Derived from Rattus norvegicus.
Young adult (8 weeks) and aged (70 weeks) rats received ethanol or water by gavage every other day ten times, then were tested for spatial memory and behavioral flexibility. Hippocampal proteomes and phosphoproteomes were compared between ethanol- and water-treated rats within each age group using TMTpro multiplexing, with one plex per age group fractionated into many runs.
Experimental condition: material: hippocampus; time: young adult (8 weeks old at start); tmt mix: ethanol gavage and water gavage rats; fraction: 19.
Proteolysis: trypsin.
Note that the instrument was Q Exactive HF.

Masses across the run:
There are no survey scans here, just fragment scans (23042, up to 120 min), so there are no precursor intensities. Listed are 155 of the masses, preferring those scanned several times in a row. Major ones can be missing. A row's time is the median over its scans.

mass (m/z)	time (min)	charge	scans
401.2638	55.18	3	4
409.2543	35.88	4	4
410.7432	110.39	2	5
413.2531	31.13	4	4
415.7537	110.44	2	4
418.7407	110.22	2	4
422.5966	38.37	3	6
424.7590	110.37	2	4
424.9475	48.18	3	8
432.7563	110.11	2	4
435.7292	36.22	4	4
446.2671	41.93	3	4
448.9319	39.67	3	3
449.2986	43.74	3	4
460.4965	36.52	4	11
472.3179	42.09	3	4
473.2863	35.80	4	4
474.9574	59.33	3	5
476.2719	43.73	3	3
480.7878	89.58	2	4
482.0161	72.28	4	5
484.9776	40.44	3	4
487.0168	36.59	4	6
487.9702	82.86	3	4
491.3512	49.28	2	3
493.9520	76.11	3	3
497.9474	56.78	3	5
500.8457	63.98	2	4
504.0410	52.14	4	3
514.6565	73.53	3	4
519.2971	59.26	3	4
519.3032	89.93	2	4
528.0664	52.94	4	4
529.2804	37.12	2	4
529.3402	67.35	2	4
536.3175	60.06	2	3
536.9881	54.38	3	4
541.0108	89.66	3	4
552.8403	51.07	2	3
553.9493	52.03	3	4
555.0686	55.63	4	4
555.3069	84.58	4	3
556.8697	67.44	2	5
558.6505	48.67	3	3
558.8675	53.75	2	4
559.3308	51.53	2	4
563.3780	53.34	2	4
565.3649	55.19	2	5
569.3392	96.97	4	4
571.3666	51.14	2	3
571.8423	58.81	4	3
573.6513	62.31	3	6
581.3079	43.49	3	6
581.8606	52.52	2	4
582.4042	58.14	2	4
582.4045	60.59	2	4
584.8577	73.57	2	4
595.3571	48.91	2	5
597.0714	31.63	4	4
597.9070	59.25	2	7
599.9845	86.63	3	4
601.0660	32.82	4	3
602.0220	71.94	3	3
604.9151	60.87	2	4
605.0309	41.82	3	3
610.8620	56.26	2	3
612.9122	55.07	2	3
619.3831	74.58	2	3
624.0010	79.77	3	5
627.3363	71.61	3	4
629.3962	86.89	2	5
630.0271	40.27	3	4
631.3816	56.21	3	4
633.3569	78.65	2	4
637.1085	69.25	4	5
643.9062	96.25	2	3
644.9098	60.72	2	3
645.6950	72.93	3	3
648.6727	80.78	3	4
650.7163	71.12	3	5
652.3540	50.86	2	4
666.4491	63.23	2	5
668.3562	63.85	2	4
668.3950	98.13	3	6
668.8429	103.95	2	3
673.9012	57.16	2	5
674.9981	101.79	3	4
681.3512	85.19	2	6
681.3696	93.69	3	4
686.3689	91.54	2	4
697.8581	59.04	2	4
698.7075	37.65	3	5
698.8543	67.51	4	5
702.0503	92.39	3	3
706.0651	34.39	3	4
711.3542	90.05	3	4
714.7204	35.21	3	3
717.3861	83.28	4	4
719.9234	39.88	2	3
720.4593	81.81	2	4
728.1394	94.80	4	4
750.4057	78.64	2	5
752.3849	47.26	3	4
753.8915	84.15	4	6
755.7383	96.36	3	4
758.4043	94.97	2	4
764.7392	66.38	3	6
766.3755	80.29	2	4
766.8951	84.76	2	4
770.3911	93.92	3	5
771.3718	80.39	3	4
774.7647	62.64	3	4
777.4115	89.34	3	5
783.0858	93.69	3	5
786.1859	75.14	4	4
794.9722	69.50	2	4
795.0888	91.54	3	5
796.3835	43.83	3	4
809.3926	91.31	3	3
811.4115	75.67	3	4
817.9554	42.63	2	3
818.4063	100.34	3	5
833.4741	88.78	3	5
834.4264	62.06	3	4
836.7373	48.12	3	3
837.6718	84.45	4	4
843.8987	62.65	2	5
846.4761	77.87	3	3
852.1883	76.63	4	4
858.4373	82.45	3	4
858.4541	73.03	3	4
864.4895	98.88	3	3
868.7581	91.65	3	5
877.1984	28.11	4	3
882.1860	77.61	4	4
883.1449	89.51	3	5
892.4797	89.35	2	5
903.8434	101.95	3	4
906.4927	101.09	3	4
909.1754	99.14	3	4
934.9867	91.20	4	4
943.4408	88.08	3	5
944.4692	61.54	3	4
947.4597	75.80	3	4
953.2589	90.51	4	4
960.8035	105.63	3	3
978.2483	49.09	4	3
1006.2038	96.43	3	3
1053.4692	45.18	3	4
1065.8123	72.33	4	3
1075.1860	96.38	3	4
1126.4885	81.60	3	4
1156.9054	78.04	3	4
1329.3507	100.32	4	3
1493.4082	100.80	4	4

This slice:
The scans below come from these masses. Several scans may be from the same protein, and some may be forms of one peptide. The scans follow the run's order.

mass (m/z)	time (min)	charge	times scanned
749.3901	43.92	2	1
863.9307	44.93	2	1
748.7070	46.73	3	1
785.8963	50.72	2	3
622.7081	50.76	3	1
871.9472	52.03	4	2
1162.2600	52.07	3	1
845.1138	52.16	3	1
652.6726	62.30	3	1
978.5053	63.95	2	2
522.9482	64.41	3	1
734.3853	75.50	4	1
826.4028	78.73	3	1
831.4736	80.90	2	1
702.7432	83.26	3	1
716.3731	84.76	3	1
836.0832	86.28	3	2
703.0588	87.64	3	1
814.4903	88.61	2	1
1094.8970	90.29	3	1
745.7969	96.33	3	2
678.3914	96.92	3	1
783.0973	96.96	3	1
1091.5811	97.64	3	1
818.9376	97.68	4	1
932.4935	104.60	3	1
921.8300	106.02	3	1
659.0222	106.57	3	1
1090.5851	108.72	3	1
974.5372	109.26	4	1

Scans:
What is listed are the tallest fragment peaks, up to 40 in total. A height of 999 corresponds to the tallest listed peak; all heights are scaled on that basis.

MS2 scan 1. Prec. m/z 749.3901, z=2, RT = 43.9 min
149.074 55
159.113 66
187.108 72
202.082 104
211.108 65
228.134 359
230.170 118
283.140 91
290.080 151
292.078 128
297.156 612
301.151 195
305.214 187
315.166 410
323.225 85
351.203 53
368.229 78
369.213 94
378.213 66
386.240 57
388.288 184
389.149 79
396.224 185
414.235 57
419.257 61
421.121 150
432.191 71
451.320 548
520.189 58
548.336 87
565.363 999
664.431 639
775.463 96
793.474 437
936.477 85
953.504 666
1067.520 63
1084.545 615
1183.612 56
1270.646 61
Peptide matches:
- INSVMC[Carbamidomethyl]EVNK[TMTpro] (99%)
From: BAG family molecular chaperone regulator 5 (Bag5, Q5QJC9)
Assigned peaks: internal-SV-CO = 159.113; internal-SV = 187.108; internal-NS = 202.082; b2-NH3 = 211.108; b2 = 228.134; internal-NSV-H2O = 283.140; internal-C[Carbamidomethyl]E = 290.080; internal-MC[Carbamidomethyl] = 292.078; b3-H2O = 297.156; internal-NSV = 301.151; whole tag = 305.214; b3 = 315.166; a4 = 386.240; internal-C[Carbamidomethyl]EV = 389.149; b4-H2O = 396.224; b4 = 414.235; internal-MC[Carbamidomethyl]E = 421.121; internal-NSVM = 432.191; y1 = 451.320; internal-VMC[Carbamidomethyl]E = 520.189; y2-NH3 = 548.336; y2 = 565.363; y3 = 664.431; y4-H2O = 775.463; y4 = 793.474; y5-NH3 = 936.477; y5 = 953.504; y6-NH3 = 1067.520; y6 = 1084.545; y7 = 1183.612; y8 = 1270.646

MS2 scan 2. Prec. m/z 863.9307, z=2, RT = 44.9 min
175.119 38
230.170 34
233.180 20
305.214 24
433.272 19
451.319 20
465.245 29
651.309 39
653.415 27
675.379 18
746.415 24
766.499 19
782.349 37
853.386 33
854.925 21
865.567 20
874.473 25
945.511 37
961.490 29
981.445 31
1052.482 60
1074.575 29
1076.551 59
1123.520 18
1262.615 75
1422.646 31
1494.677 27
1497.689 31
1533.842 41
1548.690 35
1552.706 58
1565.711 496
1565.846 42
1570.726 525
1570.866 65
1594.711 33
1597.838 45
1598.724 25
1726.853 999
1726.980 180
Peptide matches:
- [TMTpro]-C[Carbamidomethyl]GEMAQAASAAVTR (99%)
From: Valine--tRNA ligase (Vars1, Q04462)
Assigned peaks: y1 = 175.119; whole tag = 305.214; b1 = 465.245; b3 = 651.309; y7 = 675.379; y8 = 746.415; b4 = 782.349; b5 = 853.386; parent-H2O²⁺ = 854.925; y9 = 874.473; y10 = 945.511; b6 = 981.445; b7 = 1052.482; y11 = 1076.551; b8 = 1123.520; y13 = 1262.615; parent = 1726.853

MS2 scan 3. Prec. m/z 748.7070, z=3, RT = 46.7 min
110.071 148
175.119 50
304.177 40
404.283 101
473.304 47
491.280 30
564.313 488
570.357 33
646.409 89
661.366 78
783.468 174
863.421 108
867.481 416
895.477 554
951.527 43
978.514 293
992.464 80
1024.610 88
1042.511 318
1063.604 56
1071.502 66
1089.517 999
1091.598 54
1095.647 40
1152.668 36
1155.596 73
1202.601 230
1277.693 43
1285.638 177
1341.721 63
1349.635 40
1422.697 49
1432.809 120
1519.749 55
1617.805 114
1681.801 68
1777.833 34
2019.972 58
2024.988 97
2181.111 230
Peptide matches:
- [TMTpro]-VC[Carbamidomethyl]PPHM[Oxidation]LPEDGASLSSAR (99%)
From: Mitochondrial fission factor (Mff, A0A0G2K2M2)
Assigned peaks: immonium H = 110.071; y1 = 175.119; b1 = 404.283; b2 = 564.313; b3 = 661.366; y9 = 863.421; a5 = 867.481; b5 = 895.477; b6-CH4SO = 978.514; y10 = 992.464; b6 = 1042.511; y11-H2O = 1071.502; y11 = 1089.517; b7-CH4SO = 1091.598; b7 = 1155.596; y12 = 1202.601; y13-CH4SO = 1285.638; y13 = 1349.635; y14-CH4SO = 1422.697; y15-CH4SO = 1519.749

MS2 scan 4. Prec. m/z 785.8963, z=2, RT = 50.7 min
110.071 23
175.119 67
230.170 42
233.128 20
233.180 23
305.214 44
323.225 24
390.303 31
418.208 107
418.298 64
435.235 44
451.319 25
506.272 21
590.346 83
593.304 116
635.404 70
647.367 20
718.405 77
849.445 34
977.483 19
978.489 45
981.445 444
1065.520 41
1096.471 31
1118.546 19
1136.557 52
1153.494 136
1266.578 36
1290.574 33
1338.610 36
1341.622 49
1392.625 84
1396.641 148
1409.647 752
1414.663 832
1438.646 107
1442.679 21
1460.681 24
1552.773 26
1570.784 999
Peptide matches:
- [TMTpro]-LGDGAMESAPYR (99%)
From: Mitochondrial uncoupling protein 4 (Slc25a27, Q9EPH5)
Assigned peaks: y1 = 175.119; whole tag = 305.214; a1 = 390.303; y3-NH3 = 418.208; b1 = 418.298; y3 = 435.235; y4 = 506.272; b3 = 590.346; y5 = 593.304; b4 = 647.367; b5 = 718.405; b6 = 849.445; b7 = 978.489; y9 = 981.445; b8 = 1065.520; y10 = 1096.471; b9-H2O = 1118.546; b9 = 1136.557; y11 = 1153.494; parent = 1570.784

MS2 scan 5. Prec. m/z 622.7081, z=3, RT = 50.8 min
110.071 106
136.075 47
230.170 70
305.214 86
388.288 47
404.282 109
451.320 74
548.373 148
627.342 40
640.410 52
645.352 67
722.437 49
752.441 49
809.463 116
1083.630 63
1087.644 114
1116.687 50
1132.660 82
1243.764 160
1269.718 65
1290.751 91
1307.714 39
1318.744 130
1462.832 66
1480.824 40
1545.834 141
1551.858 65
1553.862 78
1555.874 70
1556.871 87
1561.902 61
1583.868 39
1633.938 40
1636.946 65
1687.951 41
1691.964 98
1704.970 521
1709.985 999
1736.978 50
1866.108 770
Peptide matches:
- [TMTpro]-VPRPFGSVSSPK[TMTpro] (90%)
From: PDZ and LIM domain protein 5 (Pdlim5, Q62920)
Assigned peaks: whole tag = 305.214; b1 = 404.282; y1 = 451.320; y2 = 548.373; b3-NH3 = 640.410; y4 = 722.437; a10 = 1290.751; b10 = 1318.744; y11 = 1462.832; parent = 1866.108

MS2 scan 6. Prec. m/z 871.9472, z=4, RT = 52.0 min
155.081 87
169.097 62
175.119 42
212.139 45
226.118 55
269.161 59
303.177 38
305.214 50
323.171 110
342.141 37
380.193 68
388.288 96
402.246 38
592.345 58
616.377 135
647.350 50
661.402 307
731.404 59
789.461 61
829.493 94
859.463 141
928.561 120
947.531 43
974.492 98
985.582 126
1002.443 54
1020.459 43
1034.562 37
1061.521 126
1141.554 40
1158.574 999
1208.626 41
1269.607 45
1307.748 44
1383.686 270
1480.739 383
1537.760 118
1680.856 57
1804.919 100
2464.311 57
Peptide matches:
- ISNSASSSGTGAPMK[TMTpro]PAVGPPQPSDQDTLVQR (90%)
From: PDZ and LIM domain protein 5 (Pdlim5, Q62920)
Assigned peaks: internal-GP = 155.081; internal-AP = 169.097; y1 = 175.119; internal-PQ = 226.118; y2 = 303.177; whole tag = 305.214; internal-PPQ = 323.171; internal-GPPQ = 380.193; y3 = 402.246; y5 = 616.377; internal-PMK[TMTpro] = 661.402; y6 = 731.404; internal-PMK[TMTpro]PA = 829.493; y7 = 859.463; internal-PMK[TMTpro]PAV = 928.561; y8 = 974.492; b12-H2O = 1002.443; b12 = 1020.459; y9 = 1061.521; y10-NH3 = 1141.554; y10 = 1158.574; y11-NH3 = 1269.607; y12 = 1383.686; y13 = 1480.739; y14 = 1537.760; b15 = 1680.856; y17 = 1804.919

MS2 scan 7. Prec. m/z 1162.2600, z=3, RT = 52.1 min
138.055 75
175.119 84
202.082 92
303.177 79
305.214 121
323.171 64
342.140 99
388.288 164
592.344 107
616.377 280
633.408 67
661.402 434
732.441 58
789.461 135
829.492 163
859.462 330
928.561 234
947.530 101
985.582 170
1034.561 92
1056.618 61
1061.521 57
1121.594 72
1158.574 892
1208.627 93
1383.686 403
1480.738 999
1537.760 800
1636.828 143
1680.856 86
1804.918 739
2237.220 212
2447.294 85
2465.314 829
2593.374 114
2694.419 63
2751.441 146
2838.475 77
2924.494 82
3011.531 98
The same neutral mass as scan 6, in a different charge state and at about the same time. The peaks in common include scan 6's y5, y7, y9, y10, y12, y13, y14 and y17.
Peptide matches:
- ISNSASSSGTGAPMK[TMTpro]PAVGPPQPSDQDTLVQR (99%)
From: PDZ and LIM domain protein 5 (Pdlim5, Q62920)
Assigned peaks: y1 = 175.119; internal-SN = 202.082; y2 = 303.177; whole tag = 305.214; internal-PPQ = 323.171; y5 = 616.377; internal-PMK[TMTpro] = 661.402; internal-APMK[TMTpro] = 732.441; internal-PMK[TMTpro]PA = 829.492; y7 = 859.462; internal-PMK[TMTpro]PAV = 928.561; y9 = 1061.521; y10 = 1158.574; y12 = 1383.686; y13 = 1480.738; y14 = 1537.760; y15 = 1636.828; b15 = 1680.856; y17 = 1804.918; y18 = 2237.220; y20-H2O = 2447.294; y20 = 2465.314; y22 = 2593.374; y23 = 2694.419; y24 = 2751.441; y25 = 2838.475

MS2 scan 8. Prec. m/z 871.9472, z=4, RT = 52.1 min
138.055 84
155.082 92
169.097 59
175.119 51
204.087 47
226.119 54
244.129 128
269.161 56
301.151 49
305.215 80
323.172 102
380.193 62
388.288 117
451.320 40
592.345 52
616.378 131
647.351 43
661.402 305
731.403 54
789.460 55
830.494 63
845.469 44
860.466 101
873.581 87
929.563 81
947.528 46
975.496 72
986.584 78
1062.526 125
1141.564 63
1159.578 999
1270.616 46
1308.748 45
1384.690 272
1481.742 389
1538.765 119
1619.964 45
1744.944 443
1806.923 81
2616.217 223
Same precursor as scan 6 and at about the same time. Recurring here: that scan's y1, y5 and y6.
Peptide matches:
- ISNSASSSGTGAPMK[TMTpro]PAVGPPQPSDQDTLVQR (60%)
From: PDZ and LIM domain protein 5 (Pdlim5, Q62920), if the peptide is right
Assigned peaks: y1 = 175.119; whole tag = 305.215; y5 = 616.378; y6 = 731.403; y10-NH3 = 1141.564

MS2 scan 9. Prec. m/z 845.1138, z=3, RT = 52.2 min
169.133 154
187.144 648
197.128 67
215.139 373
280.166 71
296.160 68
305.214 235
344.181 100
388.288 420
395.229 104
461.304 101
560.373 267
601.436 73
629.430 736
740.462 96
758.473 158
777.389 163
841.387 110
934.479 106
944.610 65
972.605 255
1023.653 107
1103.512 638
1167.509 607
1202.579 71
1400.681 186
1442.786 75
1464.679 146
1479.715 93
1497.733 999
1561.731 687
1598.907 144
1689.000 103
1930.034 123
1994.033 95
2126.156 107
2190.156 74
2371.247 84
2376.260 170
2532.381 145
Peptide matches:
- TLEPVK[TMTpro]PPTVPNDYM[Oxidation]TSPAR (85%)
From: Abl interactor 1 (Abi1, Q9QZM5)
Assigned peaks: a2 = 187.144; b2-H2O = 197.128; b2 = 215.139; internal-PPT = 296.160; whole tag = 305.214; b3 = 344.181; internal-PPTV = 395.229; internal-PVK[TMTpro] = 629.430; internal-EPVK[TMTpro] = 758.473; y7-CH4SO = 777.389; y7 = 841.387; a6 = 944.610; b6 = 972.605; y10-CH4SO = 1103.512; y10 = 1167.509; y11-CH4SO = 1202.579; y13-CH4SO = 1400.681; y13 = 1464.679; y14-CH4SO = 1497.733; y14 = 1561.731; y15-CH4SO = 1930.034; y15 = 1994.033; y17-CH4SO = 2126.156; y17 = 2190.156

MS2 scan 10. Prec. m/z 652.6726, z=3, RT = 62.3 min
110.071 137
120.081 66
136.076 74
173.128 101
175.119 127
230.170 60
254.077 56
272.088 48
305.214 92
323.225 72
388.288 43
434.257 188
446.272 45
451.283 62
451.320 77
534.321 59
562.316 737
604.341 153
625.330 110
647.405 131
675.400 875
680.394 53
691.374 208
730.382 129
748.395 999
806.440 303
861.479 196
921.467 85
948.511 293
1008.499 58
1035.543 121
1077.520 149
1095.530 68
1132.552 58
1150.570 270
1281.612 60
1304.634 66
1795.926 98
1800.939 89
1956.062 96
Peptide matches:
- [TMTpro]-EQLMN[Deamidated]SSLGSGTASLR (99%)
From: Disks large homolog 4 (Dlg4, P31016)
Assigned peaks: y1 = 175.119; whole tag = 305.214; b1 = 434.257; y4 = 446.272; a2 = 534.321; b2 = 562.316; y6 = 604.341; a3 = 647.405; b3 = 675.400; y7 = 691.374; y8-H2O = 730.382; y8 = 748.395; b4 = 806.440; y9 = 861.479; b5 = 921.467; y10 = 948.511; b6 = 1008.499; y11 = 1035.543; b7-H2O = 1077.520; b7 = 1095.530; y12-H2O = 1132.552; y12 = 1150.570; y13 = 1281.612

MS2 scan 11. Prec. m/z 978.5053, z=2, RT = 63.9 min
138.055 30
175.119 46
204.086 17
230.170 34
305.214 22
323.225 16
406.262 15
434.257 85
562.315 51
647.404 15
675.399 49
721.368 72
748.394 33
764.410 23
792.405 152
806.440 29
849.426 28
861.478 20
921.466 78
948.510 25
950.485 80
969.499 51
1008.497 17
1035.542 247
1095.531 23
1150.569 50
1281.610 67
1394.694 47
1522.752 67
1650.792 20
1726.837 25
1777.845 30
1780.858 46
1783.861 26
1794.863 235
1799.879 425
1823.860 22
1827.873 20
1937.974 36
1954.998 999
The same neutral mass as scan 10, in a different charge state, but 2 min later. The peaks in common include scan 10's b7, y1, y8, y9, y10, y11, y12 and y13.
Peptide matches:
- [TMTpro]-EQLMN[Deamidated]SSLGSGTASLR (99%)
From: Disks large homolog 4 (Dlg4, P31016)
Assigned peaks: y1 = 175.119; whole tag = 305.214; a1 = 406.262; b1 = 434.257; b2 = 562.315; a3 = 647.404; b3 = 675.399; y8 = 748.394; b4 = 806.440; y9 = 861.478; b5 = 921.466; y10 = 948.510; parent-H2O²⁺ = 969.499; b6 = 1008.497; y11 = 1035.542; b7 = 1095.531; y12 = 1150.569; y13 = 1281.610; y14 = 1394.694; y15 = 1522.752; b14-H2O = 1650.792

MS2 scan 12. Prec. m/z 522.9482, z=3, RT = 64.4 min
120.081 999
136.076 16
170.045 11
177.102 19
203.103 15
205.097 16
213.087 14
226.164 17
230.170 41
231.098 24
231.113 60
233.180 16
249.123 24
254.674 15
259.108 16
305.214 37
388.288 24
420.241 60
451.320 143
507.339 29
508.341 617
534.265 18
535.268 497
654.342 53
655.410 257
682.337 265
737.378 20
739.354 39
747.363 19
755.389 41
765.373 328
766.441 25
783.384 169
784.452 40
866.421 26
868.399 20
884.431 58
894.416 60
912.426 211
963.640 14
Peptide matches:
- [TMTpro]-DDFTEFGK[TMTpro] (99%)
From: Eukaryotic translation initiation factor 3 subunit J (Eif3j, A0JPM9)
Assigned peaks: immonium F = 120.081; internal-FG-CO = 177.102; internal-TE-CO = 203.103; internal-FG = 205.097; internal-TE-H2O = 213.087; y1²⁺ = 226.164; internal-TE = 231.098; internal-FT-H2O = 231.113; internal-FT = 249.123; y2²⁺ = 254.674; whole tag = 305.214; b1 = 420.241; y1 = 451.320; y2 = 508.341; b2 = 535.268; a3 = 654.342; y3 = 655.410; b3 = 682.337; a4 = 755.389; b4-H2O = 765.373; y4-H2O = 766.441; b4 = 783.384; y4 = 784.452; a5 = 884.431; b5-H2O = 894.416; b5 = 912.426

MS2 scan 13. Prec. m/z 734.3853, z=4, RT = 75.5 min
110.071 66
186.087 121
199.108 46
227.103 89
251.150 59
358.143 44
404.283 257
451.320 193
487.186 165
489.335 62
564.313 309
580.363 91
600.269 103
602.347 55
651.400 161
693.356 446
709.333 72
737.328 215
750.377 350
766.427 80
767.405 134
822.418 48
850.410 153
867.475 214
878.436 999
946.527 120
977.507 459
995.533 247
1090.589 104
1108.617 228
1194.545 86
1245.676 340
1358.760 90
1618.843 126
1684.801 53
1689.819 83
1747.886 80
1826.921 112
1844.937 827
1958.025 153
Peptide matches:
- [TMTpro]-VC[Carbamidomethyl]EGQVLPEMEIHLQTDAEK[TMTpro] (99%)
From: Heat shock protein 75 kDa, mitochondrial (Trap1, Q5XHZ0)
Assigned peaks: immonium H = 110.071; internal-GQ = 186.087; internal-PE-CO = 199.108; internal-PE = 227.103; internal-IH = 251.150; internal-PEM = 358.143; b1 = 404.283; y1 = 451.320; internal-PEME = 487.186; b2 = 564.313; y2 = 580.363; internal-PEMEI = 600.269; y3 = 651.400; b3 = 693.356; internal-PEMEIH = 737.328; b4 = 750.377; y4 = 766.427; y5 = 867.475; b5 = 878.436; b6 = 977.507; y6 = 995.533; b7 = 1090.589; y7 = 1108.617; y8 = 1245.676; y9 = 1358.760; y11 = 1618.843; y12 = 1747.886; b13 = 1826.921; y13 = 1844.937; y14 = 1958.025

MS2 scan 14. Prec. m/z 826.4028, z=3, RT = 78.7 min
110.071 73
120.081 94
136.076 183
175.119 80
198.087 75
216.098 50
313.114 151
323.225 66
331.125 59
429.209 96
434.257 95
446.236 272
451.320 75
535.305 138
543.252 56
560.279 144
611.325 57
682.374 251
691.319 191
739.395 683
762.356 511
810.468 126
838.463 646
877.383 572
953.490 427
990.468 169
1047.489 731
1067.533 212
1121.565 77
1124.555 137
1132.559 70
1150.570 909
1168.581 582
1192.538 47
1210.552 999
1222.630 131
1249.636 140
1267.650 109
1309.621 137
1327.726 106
Peptide matches:
- [TMTpro]-ETFGVN[Deamidated]NTVYGIDAMNPSSR (95%)
From: Eukaryotic translation initiation factor 3 subunit J (Eif3j, A0JPM9)
Assigned peaks: immonium F = 120.081; immonium Y = 136.076; y1 = 175.119; internal-NT-H2O = 198.087; internal-NT = 216.098; internal-N[Deamidated]NT-H2O = 313.114; internal-N[Deamidated]NT = 331.125; y4-NH3 = 429.209; b1 = 434.257; y4 = 446.236; b2 = 535.305; y5-NH3 = 543.252; y5 = 560.279; b3 = 682.374; y6 = 691.319; b4 = 739.395; y7 = 762.356; a5 = 810.468; b5 = 838.463; y8 = 877.383; b6 = 953.490; y9 = 990.468; y10 = 1047.489; b7 = 1067.533; b8-H2O = 1150.570; b8 = 1168.581; y11-H2O = 1192.538; y11 = 1210.552; b9-H2O = 1249.636; b9 = 1267.650; y12 = 1309.621

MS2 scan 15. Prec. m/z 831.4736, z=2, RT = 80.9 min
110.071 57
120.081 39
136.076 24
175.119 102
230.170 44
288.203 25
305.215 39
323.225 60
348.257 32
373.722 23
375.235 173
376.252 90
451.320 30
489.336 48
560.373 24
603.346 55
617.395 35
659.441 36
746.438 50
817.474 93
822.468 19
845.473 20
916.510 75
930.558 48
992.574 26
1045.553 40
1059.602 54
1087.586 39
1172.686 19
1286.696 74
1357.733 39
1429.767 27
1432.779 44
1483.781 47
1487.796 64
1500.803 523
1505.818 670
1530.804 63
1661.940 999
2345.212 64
Peptide matches:
- [TMTpro]-AIQEALELDSIR (99%)
From: ADP-ribosylation factor-like protein 2 (Arl2, O08697)
Assigned peaks: y1 = 175.119; y2 = 288.203; whole tag = 305.215; a1 = 348.257; y3 = 375.235; b1 = 376.252; b2 = 489.336; y5 = 603.346; b3 = 617.395; b4 = 746.438; b5 = 817.474; parent-H2O²⁺ = 822.468; y7 = 845.473; y8 = 916.510; b6 = 930.558; y9 = 1045.553; b7 = 1059.602; b8 = 1172.686; y11 = 1286.696; parent = 1661.940

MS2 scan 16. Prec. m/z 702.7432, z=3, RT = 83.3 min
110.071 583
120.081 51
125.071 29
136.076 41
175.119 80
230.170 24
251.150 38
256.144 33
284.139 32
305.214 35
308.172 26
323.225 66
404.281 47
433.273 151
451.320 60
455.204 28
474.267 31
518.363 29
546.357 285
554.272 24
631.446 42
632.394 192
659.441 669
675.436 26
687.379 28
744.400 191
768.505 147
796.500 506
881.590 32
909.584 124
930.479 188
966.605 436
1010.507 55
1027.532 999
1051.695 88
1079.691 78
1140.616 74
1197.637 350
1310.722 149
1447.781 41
Peptide matches:
- [TMTpro]-QILHLGLPWGNVAVER (99%)
From: Ribosomal protein S6 kinase related (Bltp2, F1LSX1)
Assigned peaks: immonium H = 110.071; y1 = 175.119; internal-LH = 251.150; internal-PW-CO = 256.144; internal-PW = 284.139; whole tag = 305.214; internal-HLG = 308.172; b1 = 433.273; internal-PWGN = 455.204; y4 = 474.267; a2 = 518.363; b2 = 546.357; internal-PWGNV = 554.272; a3 = 631.446; b3 = 659.441; y6 = 687.379; y7 = 744.400; a4 = 768.505; b4 = 796.500; a5 = 881.590; b5 = 909.584; y8 = 930.479; b6 = 966.605; y9-NH3 = 1010.507; y9 = 1027.532; a7 = 1051.695; b7 = 1079.691; y10 = 1140.616; y11 = 1197.637; y12 = 1310.722; y13 = 1447.781

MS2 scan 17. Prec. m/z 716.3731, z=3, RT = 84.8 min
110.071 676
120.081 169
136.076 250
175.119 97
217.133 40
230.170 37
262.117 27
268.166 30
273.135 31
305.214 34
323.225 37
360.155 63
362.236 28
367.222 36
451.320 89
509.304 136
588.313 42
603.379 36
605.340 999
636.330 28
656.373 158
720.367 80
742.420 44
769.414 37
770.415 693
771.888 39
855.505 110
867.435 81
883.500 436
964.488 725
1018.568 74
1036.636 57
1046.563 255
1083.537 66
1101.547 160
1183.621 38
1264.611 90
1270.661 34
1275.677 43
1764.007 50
Peptide matches:
- [TMTpro]-GFFNIYHPFDPVAYR (99%)
From: DDHD domain containing 2 (Ddhd2, D3ZJ91)
Assigned peaks: immonium H = 110.071; immonium F = 120.081; immonium Y = 136.076; y1 = 175.119; internal-FN = 262.117; internal-PVA = 268.166; whole tag = 305.214; internal-PFD = 360.155; b1 = 362.236; b2 = 509.304; y5-NH3 = 588.313; y5 = 605.340; b3 = 656.373; y6 = 720.367; a4 = 742.420; b4 = 770.415; b10²⁺ = 771.888; a5 = 855.505; y7 = 867.435; b5 = 883.500; y8 = 964.488; a6 = 1018.568; b6 = 1046.563; y9-H2O = 1083.537; y9 = 1101.547; b7 = 1183.621; y10 = 1264.611

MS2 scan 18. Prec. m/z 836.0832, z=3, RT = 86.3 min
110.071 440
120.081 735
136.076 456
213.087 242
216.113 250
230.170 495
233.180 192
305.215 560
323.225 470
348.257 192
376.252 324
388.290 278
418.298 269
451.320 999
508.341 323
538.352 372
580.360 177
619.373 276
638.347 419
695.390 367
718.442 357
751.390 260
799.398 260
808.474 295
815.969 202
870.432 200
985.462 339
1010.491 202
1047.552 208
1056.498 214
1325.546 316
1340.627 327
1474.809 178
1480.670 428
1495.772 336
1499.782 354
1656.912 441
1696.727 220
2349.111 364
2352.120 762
Peptide matches: none found

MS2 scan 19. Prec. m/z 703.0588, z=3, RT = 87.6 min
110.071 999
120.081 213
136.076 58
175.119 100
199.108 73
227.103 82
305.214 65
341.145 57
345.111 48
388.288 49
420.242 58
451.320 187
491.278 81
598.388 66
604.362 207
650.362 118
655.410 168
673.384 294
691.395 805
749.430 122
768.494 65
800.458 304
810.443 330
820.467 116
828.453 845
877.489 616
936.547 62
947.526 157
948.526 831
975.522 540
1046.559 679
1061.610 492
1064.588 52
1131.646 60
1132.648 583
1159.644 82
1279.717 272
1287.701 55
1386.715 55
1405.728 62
Peptide matches:
- [TMTpro]-DALSHFAIAGAVTGGLFR (99%)
From: Complex I assembly factor TIMMDC1, mitochondrial (Timmdc1, Q6AY94)
Assigned peaks: immonium H = 110.071; immonium F = 120.081; y1 = 175.119; whole tag = 305.214; b1 = 420.242; b2 = 491.278; b3 = 604.362; y6 = 650.362; b4-H2O = 673.384; b4 = 691.395; y7 = 749.430; a5 = 800.458; b5-H2O = 810.443; y8 = 820.467; b5 = 828.453; y9 = 877.489; a6 = 947.526; y10 = 948.526; b6 = 975.522; b7 = 1046.559; y11 = 1061.610; a8 = 1131.646; y12 = 1132.648; b8 = 1159.644; y13 = 1279.717; b10 = 1287.701

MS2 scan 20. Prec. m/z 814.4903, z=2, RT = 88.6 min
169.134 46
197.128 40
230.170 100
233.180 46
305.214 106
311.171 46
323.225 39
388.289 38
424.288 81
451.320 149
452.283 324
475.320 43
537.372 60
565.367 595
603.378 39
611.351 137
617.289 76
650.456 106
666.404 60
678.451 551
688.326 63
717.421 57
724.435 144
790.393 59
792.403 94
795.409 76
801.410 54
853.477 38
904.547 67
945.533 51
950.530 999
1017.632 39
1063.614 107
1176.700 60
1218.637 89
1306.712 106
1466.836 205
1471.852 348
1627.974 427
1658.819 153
Peptide matches:
- [TMTpro]-FLIPELC[Carbamidomethyl]K[TMTpro] (99%)
From: Methylthioribulose-1-phosphate dehydratase (Apip, D3ZUI1)
Assigned peaks: whole tag = 305.214; a1 = 424.288; y1 = 451.320; b1 = 452.283; a2 = 537.372; b2 = 565.367; y2 = 611.351; a3 = 650.456; b3 = 678.451; y3 = 724.435; y4 = 853.477; b5 = 904.547; y5 = 950.530; b6 = 1017.632; y6 = 1063.614; y7 = 1176.700; parent = 1627.974

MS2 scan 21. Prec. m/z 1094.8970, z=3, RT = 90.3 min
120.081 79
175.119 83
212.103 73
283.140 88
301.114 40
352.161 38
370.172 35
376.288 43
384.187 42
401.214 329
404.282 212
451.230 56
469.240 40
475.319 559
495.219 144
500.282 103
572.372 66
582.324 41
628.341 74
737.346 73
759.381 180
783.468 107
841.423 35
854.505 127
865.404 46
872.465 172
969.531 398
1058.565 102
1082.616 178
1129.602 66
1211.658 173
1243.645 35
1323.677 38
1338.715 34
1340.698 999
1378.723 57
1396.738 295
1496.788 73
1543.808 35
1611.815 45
Peptide matches:
- [TMTpro]-VAPPNADLEQGFQDGVPNASVIMQVPER (99%)
From: Mitochondrial fission factor (Mff, A0A0G2K2M2)
Assigned peaks: immonium F = 120.081; y1 = 175.119; internal-PN = 212.103; internal-PNA = 283.140; internal-NAD = 301.114; internal-PNAS = 370.172; a1 = 376.288; y3-NH3 = 384.187; y3 = 401.214; b1 = 404.282; internal-PNASV = 469.240; b2 = 475.319; internal-PPNAD = 495.219; y4 = 500.282; b3 = 572.372; internal-PNASVI = 582.324; y5 = 628.341; y6 = 759.381; b5 = 783.468; b6 = 854.505; y7 = 872.465; b7 = 969.531; y9 = 1058.565; b8 = 1082.616; y10 = 1129.602; b9 = 1211.658; y11 = 1243.645; y12-NH3 = 1323.677; y12 = 1340.698; b11-H2O = 1378.723; b11 = 1396.738; y14 = 1496.788; b12 = 1543.808; y15 = 1611.815

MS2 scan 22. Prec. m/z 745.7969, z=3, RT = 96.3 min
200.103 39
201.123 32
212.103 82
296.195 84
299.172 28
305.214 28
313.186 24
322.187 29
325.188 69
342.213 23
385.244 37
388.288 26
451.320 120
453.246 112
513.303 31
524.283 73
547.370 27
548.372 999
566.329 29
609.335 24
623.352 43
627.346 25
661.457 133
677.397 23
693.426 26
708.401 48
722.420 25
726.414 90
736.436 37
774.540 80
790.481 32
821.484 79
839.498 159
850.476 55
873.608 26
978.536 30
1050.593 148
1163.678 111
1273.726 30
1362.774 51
Peptide matches:
- VTIAQGGVLPNIQAVLLPK[TMTpro] (99%)
From: Histone H2A type 2-A (H2ac18, P0CC09) (or a close relative)
Assigned peaks: internal-AQ = 200.103; b2 = 201.123; internal-PN = 212.103; b3-H2O = 296.195; internal-QAV = 299.172; whole tag = 305.214; internal-IAQ = 313.186; internal-LPN = 325.188; b4 = 385.244; y1 = 451.320; internal-PNIQ = 453.246; b5 = 513.303; internal-PNIQA = 524.283; y2 = 548.372; b7-H2O = 609.335; internal-PNIQAV = 623.352; b7 = 627.346; y3 = 661.457; b8-H2O = 708.401; b8 = 726.414; y4 = 774.540; b9-H2O = 821.484; b9 = 839.498; y5 = 873.608; b11 = 1050.593; b12 = 1163.678; b13-H2O = 1273.726; b14 = 1362.774

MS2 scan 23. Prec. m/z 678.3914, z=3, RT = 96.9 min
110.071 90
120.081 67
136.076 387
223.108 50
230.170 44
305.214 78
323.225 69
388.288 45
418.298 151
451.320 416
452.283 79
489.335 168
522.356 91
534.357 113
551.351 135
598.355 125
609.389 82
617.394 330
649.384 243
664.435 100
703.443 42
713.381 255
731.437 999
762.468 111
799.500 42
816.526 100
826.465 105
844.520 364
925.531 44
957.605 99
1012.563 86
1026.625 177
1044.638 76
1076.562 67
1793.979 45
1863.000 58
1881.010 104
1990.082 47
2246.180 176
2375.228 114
Peptide matches:
- [TMTpro]-LAQNILSYLDM[Oxidation]K[TMTpro] (99%)
From: BAG family molecular chaperone regulator 5 (Bag5, Q5QJC9)
Assigned peaks: immonium Y = 136.076; whole tag = 305.214; b1 = 418.298; y1 = 451.320; b2 = 489.335; y2-CH4SO = 534.357; y2 = 598.355; b3 = 617.394; y3-CH4SO = 649.384; a4 = 703.443; y3 = 713.381; b4 = 731.437; y4-CH4SO = 762.468; a5 = 816.526; y4 = 826.465; b5 = 844.520; y5-CH4SO = 925.531; b6 = 957.605; y6-CH4SO = 1012.563; b7-H2O = 1026.625; b7 = 1044.638; y6 = 1076.562

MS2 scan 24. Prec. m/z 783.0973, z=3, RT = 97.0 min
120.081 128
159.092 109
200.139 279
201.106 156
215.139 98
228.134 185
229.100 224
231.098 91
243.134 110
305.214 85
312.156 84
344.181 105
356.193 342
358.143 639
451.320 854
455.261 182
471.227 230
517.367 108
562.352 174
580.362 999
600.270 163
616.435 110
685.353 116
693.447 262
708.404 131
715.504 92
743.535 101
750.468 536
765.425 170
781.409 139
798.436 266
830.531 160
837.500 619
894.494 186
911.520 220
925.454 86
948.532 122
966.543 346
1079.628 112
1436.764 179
Peptide matches:
- NLQVTELLPMEIESGLEK[TMTpro] (99%)
From: Complex I assembly factor TIMMDC1, mitochondrial (Timmdc1, Q6AY94)
Assigned peaks: a2 = 200.139; internal-PM-CO = 201.106; internal-EL-CO = 215.139; b2 = 228.134; internal-PM = 229.100; internal-TE = 231.098; internal-EL = 243.134; whole tag = 305.214; internal-TEL = 344.181; b3 = 356.193; internal-PME = 358.143; y1 = 451.320; b4 = 455.261; internal-LPME = 471.227; y2-H2O = 562.352; y2 = 580.362; internal-PMEIE = 600.270; b6 = 685.353; y3 = 693.447; y4 = 750.468; b7-NH3 = 781.409; b7 = 798.436; y5 = 837.500; b8-NH3 = 894.494; b8 = 911.520; y6-H2O = 948.532; y6 = 966.543; y7 = 1079.628; y10 = 1436.764

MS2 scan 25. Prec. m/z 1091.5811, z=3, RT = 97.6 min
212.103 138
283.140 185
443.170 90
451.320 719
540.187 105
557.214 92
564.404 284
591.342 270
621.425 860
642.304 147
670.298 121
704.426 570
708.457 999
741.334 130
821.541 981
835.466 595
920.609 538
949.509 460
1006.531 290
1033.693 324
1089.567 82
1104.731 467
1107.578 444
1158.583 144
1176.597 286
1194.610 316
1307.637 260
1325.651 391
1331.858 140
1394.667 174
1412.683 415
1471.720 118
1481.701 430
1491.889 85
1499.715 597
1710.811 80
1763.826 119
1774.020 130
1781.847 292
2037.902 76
Peptide matches:
- [TMTpro]-GTQLMNGTSMSSPNAC[Carbamidomethyl]GGIALVLSGLK[TMTpro] (99%)
From: Tripeptidyl-peptidase 2 (Tpp2, Q64560)
Assigned peaks: internal-PN = 212.103; internal-PNA = 283.140; internal-PNAC[Carbamidomethyl] = 443.170; y1 = 451.320; internal-PNAC[Carbamidomethyl]GG = 557.214; y2 = 564.404; b3 = 591.342; y3 = 621.425; b4 = 704.426; y4 = 708.457; y5 = 821.541; b5 = 835.466; y6 = 920.609; b6 = 949.509; b7 = 1006.531; y7 = 1033.693; b8-H2O = 1089.567; y8 = 1104.731; b8 = 1107.578; b9-H2O = 1176.597; b9 = 1194.610; b10-H2O = 1307.637; b10 = 1325.651; y11 = 1331.858; b11-H2O = 1394.667; b11 = 1412.683; a12 = 1471.720; b12-H2O = 1481.701; y12 = 1491.889; b12 = 1499.715; b14 = 1710.811; b15-H2O = 1763.826; y15 = 1774.020; b15 = 1781.847; b18-H2O = 2037.902

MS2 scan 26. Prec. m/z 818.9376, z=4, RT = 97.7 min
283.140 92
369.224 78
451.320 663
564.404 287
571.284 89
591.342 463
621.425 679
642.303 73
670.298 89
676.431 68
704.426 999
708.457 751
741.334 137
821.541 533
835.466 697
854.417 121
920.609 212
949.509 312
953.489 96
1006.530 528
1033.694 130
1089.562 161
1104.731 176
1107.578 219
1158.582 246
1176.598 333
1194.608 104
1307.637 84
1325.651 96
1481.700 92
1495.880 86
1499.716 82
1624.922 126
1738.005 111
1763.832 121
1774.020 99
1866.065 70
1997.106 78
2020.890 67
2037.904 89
Same neutral mass as scan 25, in a different charge state and at about the same time. Shared peaks include scan 25's y2, y3, y4, y5, y6, y7, y8 and y15.
Peptide matches:
- [TMTpro]-GTQLMNGTSMSSPNAC[Carbamidomethyl]GGIALVLSGLK[TMTpro] (99%)
From: Tripeptidyl-peptidase 2 (Tpp2, Q64560)
Assigned peaks: internal-PNA = 283.140; y1 = 451.320; y2 = 564.404; b3 = 591.342; y3 = 621.425; a4 = 676.431; b4 = 704.426; y4 = 708.457; y5 = 821.541; b5 = 835.466; y6 = 920.609; b6 = 949.509; b7 = 1006.530; y7 = 1033.694; b8-H2O = 1089.562; y8 = 1104.731; b8 = 1107.578; b9-H2O = 1176.598; b9 = 1194.608; b10-H2O = 1307.637; b10 = 1325.651; b12-H2O = 1481.700; b12 = 1499.716; b15-H2O = 1763.832; y15 = 1774.020; b18-H2O = 2037.904

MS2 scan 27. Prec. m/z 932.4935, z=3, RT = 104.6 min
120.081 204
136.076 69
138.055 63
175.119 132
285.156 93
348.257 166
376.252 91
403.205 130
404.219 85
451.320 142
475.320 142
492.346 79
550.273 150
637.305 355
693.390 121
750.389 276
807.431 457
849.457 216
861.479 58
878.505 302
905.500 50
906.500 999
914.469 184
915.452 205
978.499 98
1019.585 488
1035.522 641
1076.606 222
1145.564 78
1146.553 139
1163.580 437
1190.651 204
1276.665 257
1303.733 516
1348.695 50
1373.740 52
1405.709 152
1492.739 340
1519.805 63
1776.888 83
Peptide matches:
- [TMTpro]-AVW[Dioxidation]NVLGNLSEIQGEVLSFGGNR (90%)
From: BAG family molecular chaperone regulator 5 (Bag5, Q5QJC9)
Assigned peaks: immonium F = 120.081; y1 = 175.119; internal-LGN = 285.156; a1 = 348.257; b1 = 376.252; y4 = 403.205; b2 = 475.320; y5 = 550.273; y6 = 637.305; b3 = 693.390; y7 = 750.389; b4 = 807.431; y8 = 849.457; a5 = 878.505; b5 = 906.500; y9 = 978.499; b6 = 1019.585; y10 = 1035.522; b7 = 1076.606; y11-H2O = 1145.564; y11-NH3 = 1146.553; y11 = 1163.580; b8 = 1190.651; y12 = 1276.665; b9 = 1303.733; b10-NH3 = 1373.740; y13 = 1405.709; y14 = 1492.739; b11 = 1519.805; y17 = 1776.888

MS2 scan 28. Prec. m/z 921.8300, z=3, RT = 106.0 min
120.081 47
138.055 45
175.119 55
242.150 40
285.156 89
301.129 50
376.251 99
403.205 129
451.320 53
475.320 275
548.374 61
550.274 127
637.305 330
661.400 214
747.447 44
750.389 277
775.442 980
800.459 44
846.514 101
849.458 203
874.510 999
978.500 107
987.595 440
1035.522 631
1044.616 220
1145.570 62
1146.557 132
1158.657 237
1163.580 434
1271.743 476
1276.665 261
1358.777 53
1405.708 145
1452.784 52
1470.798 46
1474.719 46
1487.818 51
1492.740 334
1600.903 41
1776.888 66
Compared with scan 27, this peptide measures about 31.99 Da lighter. Recurring here: scan 27's y8, y9, y10, y11, y12, y13, y14 and y17. Moved by the same mass: that scan's b3 to 661.400, b4 to 775.442, b5 to 874.510, b6 to 987.595, b7 to 1044.616.
Peptide matches:
- [TMTpro]-AVWNVLGNLSEIQGEVLSFGGNR (99%)
From: BAG family molecular chaperone regulator 5 (Bag5, Q5QJC9)
Assigned peaks: immonium F = 120.081; y1 = 175.119; internal-IQ = 242.150; internal-LGN = 285.156; internal-WN = 301.129; b1 = 376.251; y4 = 403.205; b2 = 475.320; y5 = 550.274; y6 = 637.305; b3 = 661.400; a4 = 747.447; y7 = 750.389; b4 = 775.442; a5 = 846.514; y8 = 849.458; b5 = 874.510; y9 = 978.500; b6 = 987.595; y10 = 1035.522; b7 = 1044.616; y11-H2O = 1145.570; y11-NH3 = 1146.557; b8 = 1158.657; y11 = 1163.580; b9 = 1271.743; y12 = 1276.665; b10 = 1358.777; y13 = 1405.708; b11-NH3 = 1470.798; y14-H2O = 1474.719; b11 = 1487.818; y14 = 1492.740; b12 = 1600.903; y17 = 1776.888

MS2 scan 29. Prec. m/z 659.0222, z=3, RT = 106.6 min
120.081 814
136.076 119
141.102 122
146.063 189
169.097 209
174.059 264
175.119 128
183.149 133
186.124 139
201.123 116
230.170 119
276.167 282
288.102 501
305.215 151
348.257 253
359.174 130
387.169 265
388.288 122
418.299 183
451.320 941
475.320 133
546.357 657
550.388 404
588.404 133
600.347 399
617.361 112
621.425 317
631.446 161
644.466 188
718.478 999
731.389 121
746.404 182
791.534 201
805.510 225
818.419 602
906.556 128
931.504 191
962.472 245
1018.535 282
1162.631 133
Peptide matches:
- [Acetyl]-MNVTSLFSFTSPAVK[TMTpro] (99%)
From: Mothers against decapentaplegic homolog 1 (Smad1, P97588)
Assigned peaks: immonium F = 120.081; internal-PA-CO = 141.102; a1 = 146.063; internal-PA = 169.097; b1 = 174.059; internal-VT = 201.123; b2 = 288.102; whole tag = 305.215; a3 = 359.174; b3 = 387.169; y1 = 451.320; y2 = 550.388; y3 = 621.425; y4 = 718.478; y5 = 805.510; y6 = 906.556

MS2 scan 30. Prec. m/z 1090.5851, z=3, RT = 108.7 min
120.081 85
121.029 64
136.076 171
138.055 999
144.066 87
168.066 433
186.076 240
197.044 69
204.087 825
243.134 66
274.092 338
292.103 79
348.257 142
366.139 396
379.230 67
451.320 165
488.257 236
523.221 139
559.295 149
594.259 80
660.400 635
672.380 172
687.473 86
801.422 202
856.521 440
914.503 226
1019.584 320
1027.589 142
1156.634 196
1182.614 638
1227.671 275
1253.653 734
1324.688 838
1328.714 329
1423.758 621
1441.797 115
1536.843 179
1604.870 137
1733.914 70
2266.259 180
Peptide matches:
- [TMTpro]-VGAGAPVYM[Dioxidation]AAVLEYLTAEILELAGNAAR (90%)
From: Histone H2A type 2-A (H2ac18, P0CC09)
Assigned peaks: immonium Y = 136.076; internal-LE = 243.134; y5 = 488.257; internal-PVYM[Dioxidation] = 523.221; y6 = 559.295; internal-PVYM[Dioxidation]A = 594.259; b5 = 660.400; y7 = 672.380; y8 = 801.422; b7 = 856.521; y9 = 914.503; b8 = 1019.584; y10 = 1027.589; y11 = 1156.634; b9 = 1182.614; y12 = 1227.671; b10 = 1253.653; b11 = 1324.688; y13 = 1328.714; b12 = 1423.758; y14 = 1441.797; b13 = 1536.843; y15 = 1604.870; y16 = 1733.914

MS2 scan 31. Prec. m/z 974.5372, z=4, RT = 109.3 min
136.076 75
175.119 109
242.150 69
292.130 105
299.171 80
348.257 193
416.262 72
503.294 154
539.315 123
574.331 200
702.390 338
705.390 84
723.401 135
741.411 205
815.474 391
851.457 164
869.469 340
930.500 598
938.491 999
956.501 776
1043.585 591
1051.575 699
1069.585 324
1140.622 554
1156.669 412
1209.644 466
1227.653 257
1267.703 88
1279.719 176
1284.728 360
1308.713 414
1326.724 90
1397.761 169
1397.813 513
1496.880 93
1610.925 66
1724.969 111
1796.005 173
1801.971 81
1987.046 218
Peptide matches:
- [TMTpro]-AYTTQSLASVAYQINALANNVLQLLDIQASQLR (99%)
From: Abl interactor 1 (Abi1, Q9QZM5)
Assigned peaks: immonium Y = 136.076; y1 = 175.119; internal-QI = 242.150; internal-YQ = 292.130; internal-INA = 299.171; a1 = 348.257; y3 = 416.262; y4 = 503.294; b2 = 539.315; y5 = 574.331; y6 = 702.390; b4-H2O = 723.401; b4 = 741.411; y7 = 815.474; b5-H2O = 851.457; b5 = 869.469; y8 = 930.500; b6-H2O = 938.491; b6 = 956.501; y9 = 1043.585; b7-H2O = 1051.575; b7 = 1069.585; b8 = 1140.622; y10 = 1156.669; b9-H2O = 1209.644; b9 = 1227.653; y11-NH3 = 1267.703; y11 = 1284.728; b10-H2O = 1308.713; b10 = 1326.724; b11 = 1397.761; y12 = 1397.813; y13 = 1496.880; y14 = 1610.925; y15 = 1724.969; y16 = 1796.005; b14 = 1801.971; b16 = 1987.046

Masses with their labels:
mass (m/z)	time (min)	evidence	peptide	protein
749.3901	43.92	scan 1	INSVMC[Carbamidomethyl]EVNK[TMTpro]	Bag5
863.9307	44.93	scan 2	[TMTpro]-C[Carbamidomethyl]GEMAQAASAAVTR	Vars1
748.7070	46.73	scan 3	[TMTpro]-VC[Carbamidomethyl]PPHM[Oxidation]LPEDGASLSSAR	Mff
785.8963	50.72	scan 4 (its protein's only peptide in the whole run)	[TMTpro]-LGDGAMESAPYR	Slc25a27 (rests on one peptide)
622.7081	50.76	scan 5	[TMTpro]-VPRPFGSVSSPK[TMTpro]	Pdlim5
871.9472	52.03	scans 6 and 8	ISNSASSSGTGAPMK[TMTpro]PAVGPPQPSDQDTLVQR	Pdlim5
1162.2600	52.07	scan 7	ISNSASSSGTGAPMK[TMTpro]PAVGPPQPSDQDTLVQR	Pdlim5
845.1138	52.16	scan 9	TLEPVK[TMTpro]PPTVPNDYM[Oxidation]TSPAR	Abi1
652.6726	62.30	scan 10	[TMTpro]-EQLMN[Deamidated]SSLGSGTASLR	Dlg4
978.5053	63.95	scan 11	[TMTpro]-EQLMN[Deamidated]SSLGSGTASLR	Dlg4
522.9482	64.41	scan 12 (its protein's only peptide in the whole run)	[TMTpro]-DDFTEFGK[TMTpro]	Eif3j (rests on one peptide)
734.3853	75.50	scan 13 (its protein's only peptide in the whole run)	[TMTpro]-VC[Carbamidomethyl]EGQVLPEMEIHLQTDAEK[TMTpro]	Trap1 (rests on one peptide)
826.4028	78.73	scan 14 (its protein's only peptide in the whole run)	[TMTpro]-ETFGVN[Deamidated]NTVYGIDAMNPSSR	Eif3j (rests on one peptide)
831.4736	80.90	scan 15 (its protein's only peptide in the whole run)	[TMTpro]-AIQEALELDSIR	Arl2 (rests on one peptide)
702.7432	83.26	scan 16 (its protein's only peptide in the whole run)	[TMTpro]-QILHLGLPWGNVAVER	Bltp2 (rests on one peptide)
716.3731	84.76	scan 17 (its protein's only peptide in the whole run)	[TMTpro]-GFFNIYHPFDPVAYR	Ddhd2 (rests on one peptide)
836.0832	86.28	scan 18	unknown	-
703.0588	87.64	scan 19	[TMTpro]-DALSHFAIAGAVTGGLFR	Timmdc1
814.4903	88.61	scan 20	[TMTpro]-FLIPELC[Carbamidomethyl]K[TMTpro]	Apip
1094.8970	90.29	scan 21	[TMTpro]-VAPPNADLEQGFQDGVPNASVIMQVPER	Mff
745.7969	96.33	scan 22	VTIAQGGVLPNIQAVLLPK[TMTpro]	H2ac18 (or a close relative)
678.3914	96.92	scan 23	[TMTpro]-LAQNILSYLDM[Oxidation]K[TMTpro]	Bag5
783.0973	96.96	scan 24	NLQVTELLPMEIESGLEK[TMTpro]	Timmdc1
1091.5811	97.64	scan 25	[TMTpro]-GTQLMNGTSMSSPNAC[Carbamidomethyl]GGIALVLSGLK[TMTpro]	Tpp2
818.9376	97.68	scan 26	[TMTpro]-GTQLMNGTSMSSPNAC[Carbamidomethyl]GGIALVLSGLK[TMTpro]	Tpp2
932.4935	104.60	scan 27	[TMTpro]-AVW[Dioxidation]NVLGNLSEIQGEVLSFGGNR	Bag5
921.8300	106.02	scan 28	[TMTpro]-AVWNVLGNLSEIQGEVLSFGGNR	Bag5
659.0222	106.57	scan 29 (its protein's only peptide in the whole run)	[Acetyl]-MNVTSLFSFTSPAVK[TMTpro]	Smad1 (rests on one peptide)
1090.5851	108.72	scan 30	[TMTpro]-VGAGAPVYM[Dioxidation]AAVLEYLTAEILELAGNAAR	H2ac18
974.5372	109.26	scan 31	[TMTpro]-AYTTQSLASVAYQINALANNVLQLLDIQASQLR	Abi1

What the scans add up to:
- Scans 1, 23, 27 and 28: 3 peptides of BAG family molecular chaperone regulator 5 (Bag5, Q5QJC9). These scans cover residues 186-195, 368-390 and 430-441 of its 447 residues.
- Scans 3 and 21: 2 peptides of Mitochondrial fission factor (Mff, A0A0G2K2M2). These scans cover residues 55-82 and 208-225 of its 353 residues.
- Scans 5, 6 and 7: 2 peptides of PDZ and LIM domain protein 5 (Pdlim5, Q62920). These scans cover residues 128-139 and 371-402 of its 591 residues. Scan 8 may belong here too.
- Scans 9 and 31: 2 peptides of Abl interactor 1 (Abi1, Q9QZM5). These scans cover residues 52-84 and 195-214 of its 476 residues.
- Scans 12 and 14: 2 peptides of Eukaryotic translation initiation factor 3 subunit J (Eif3j, A0JPM9). These scans cover residues 135-162 of its 259 residues.
- Scans 19 and 24: 2 peptides of Complex I assembly factor TIMMDC1, mitochondrial (Timmdc1, Q6AY94). These scans cover residues 163-180 and 239-256 of its 285 residues.
- Scans 22 and 30: 2 peptides of Histone H2A type 2-A (H2ac18, P0CC09). These scans cover residues 44-72 and 101-119 of its 130 residues. 1 of the peptides could also come from a close relative.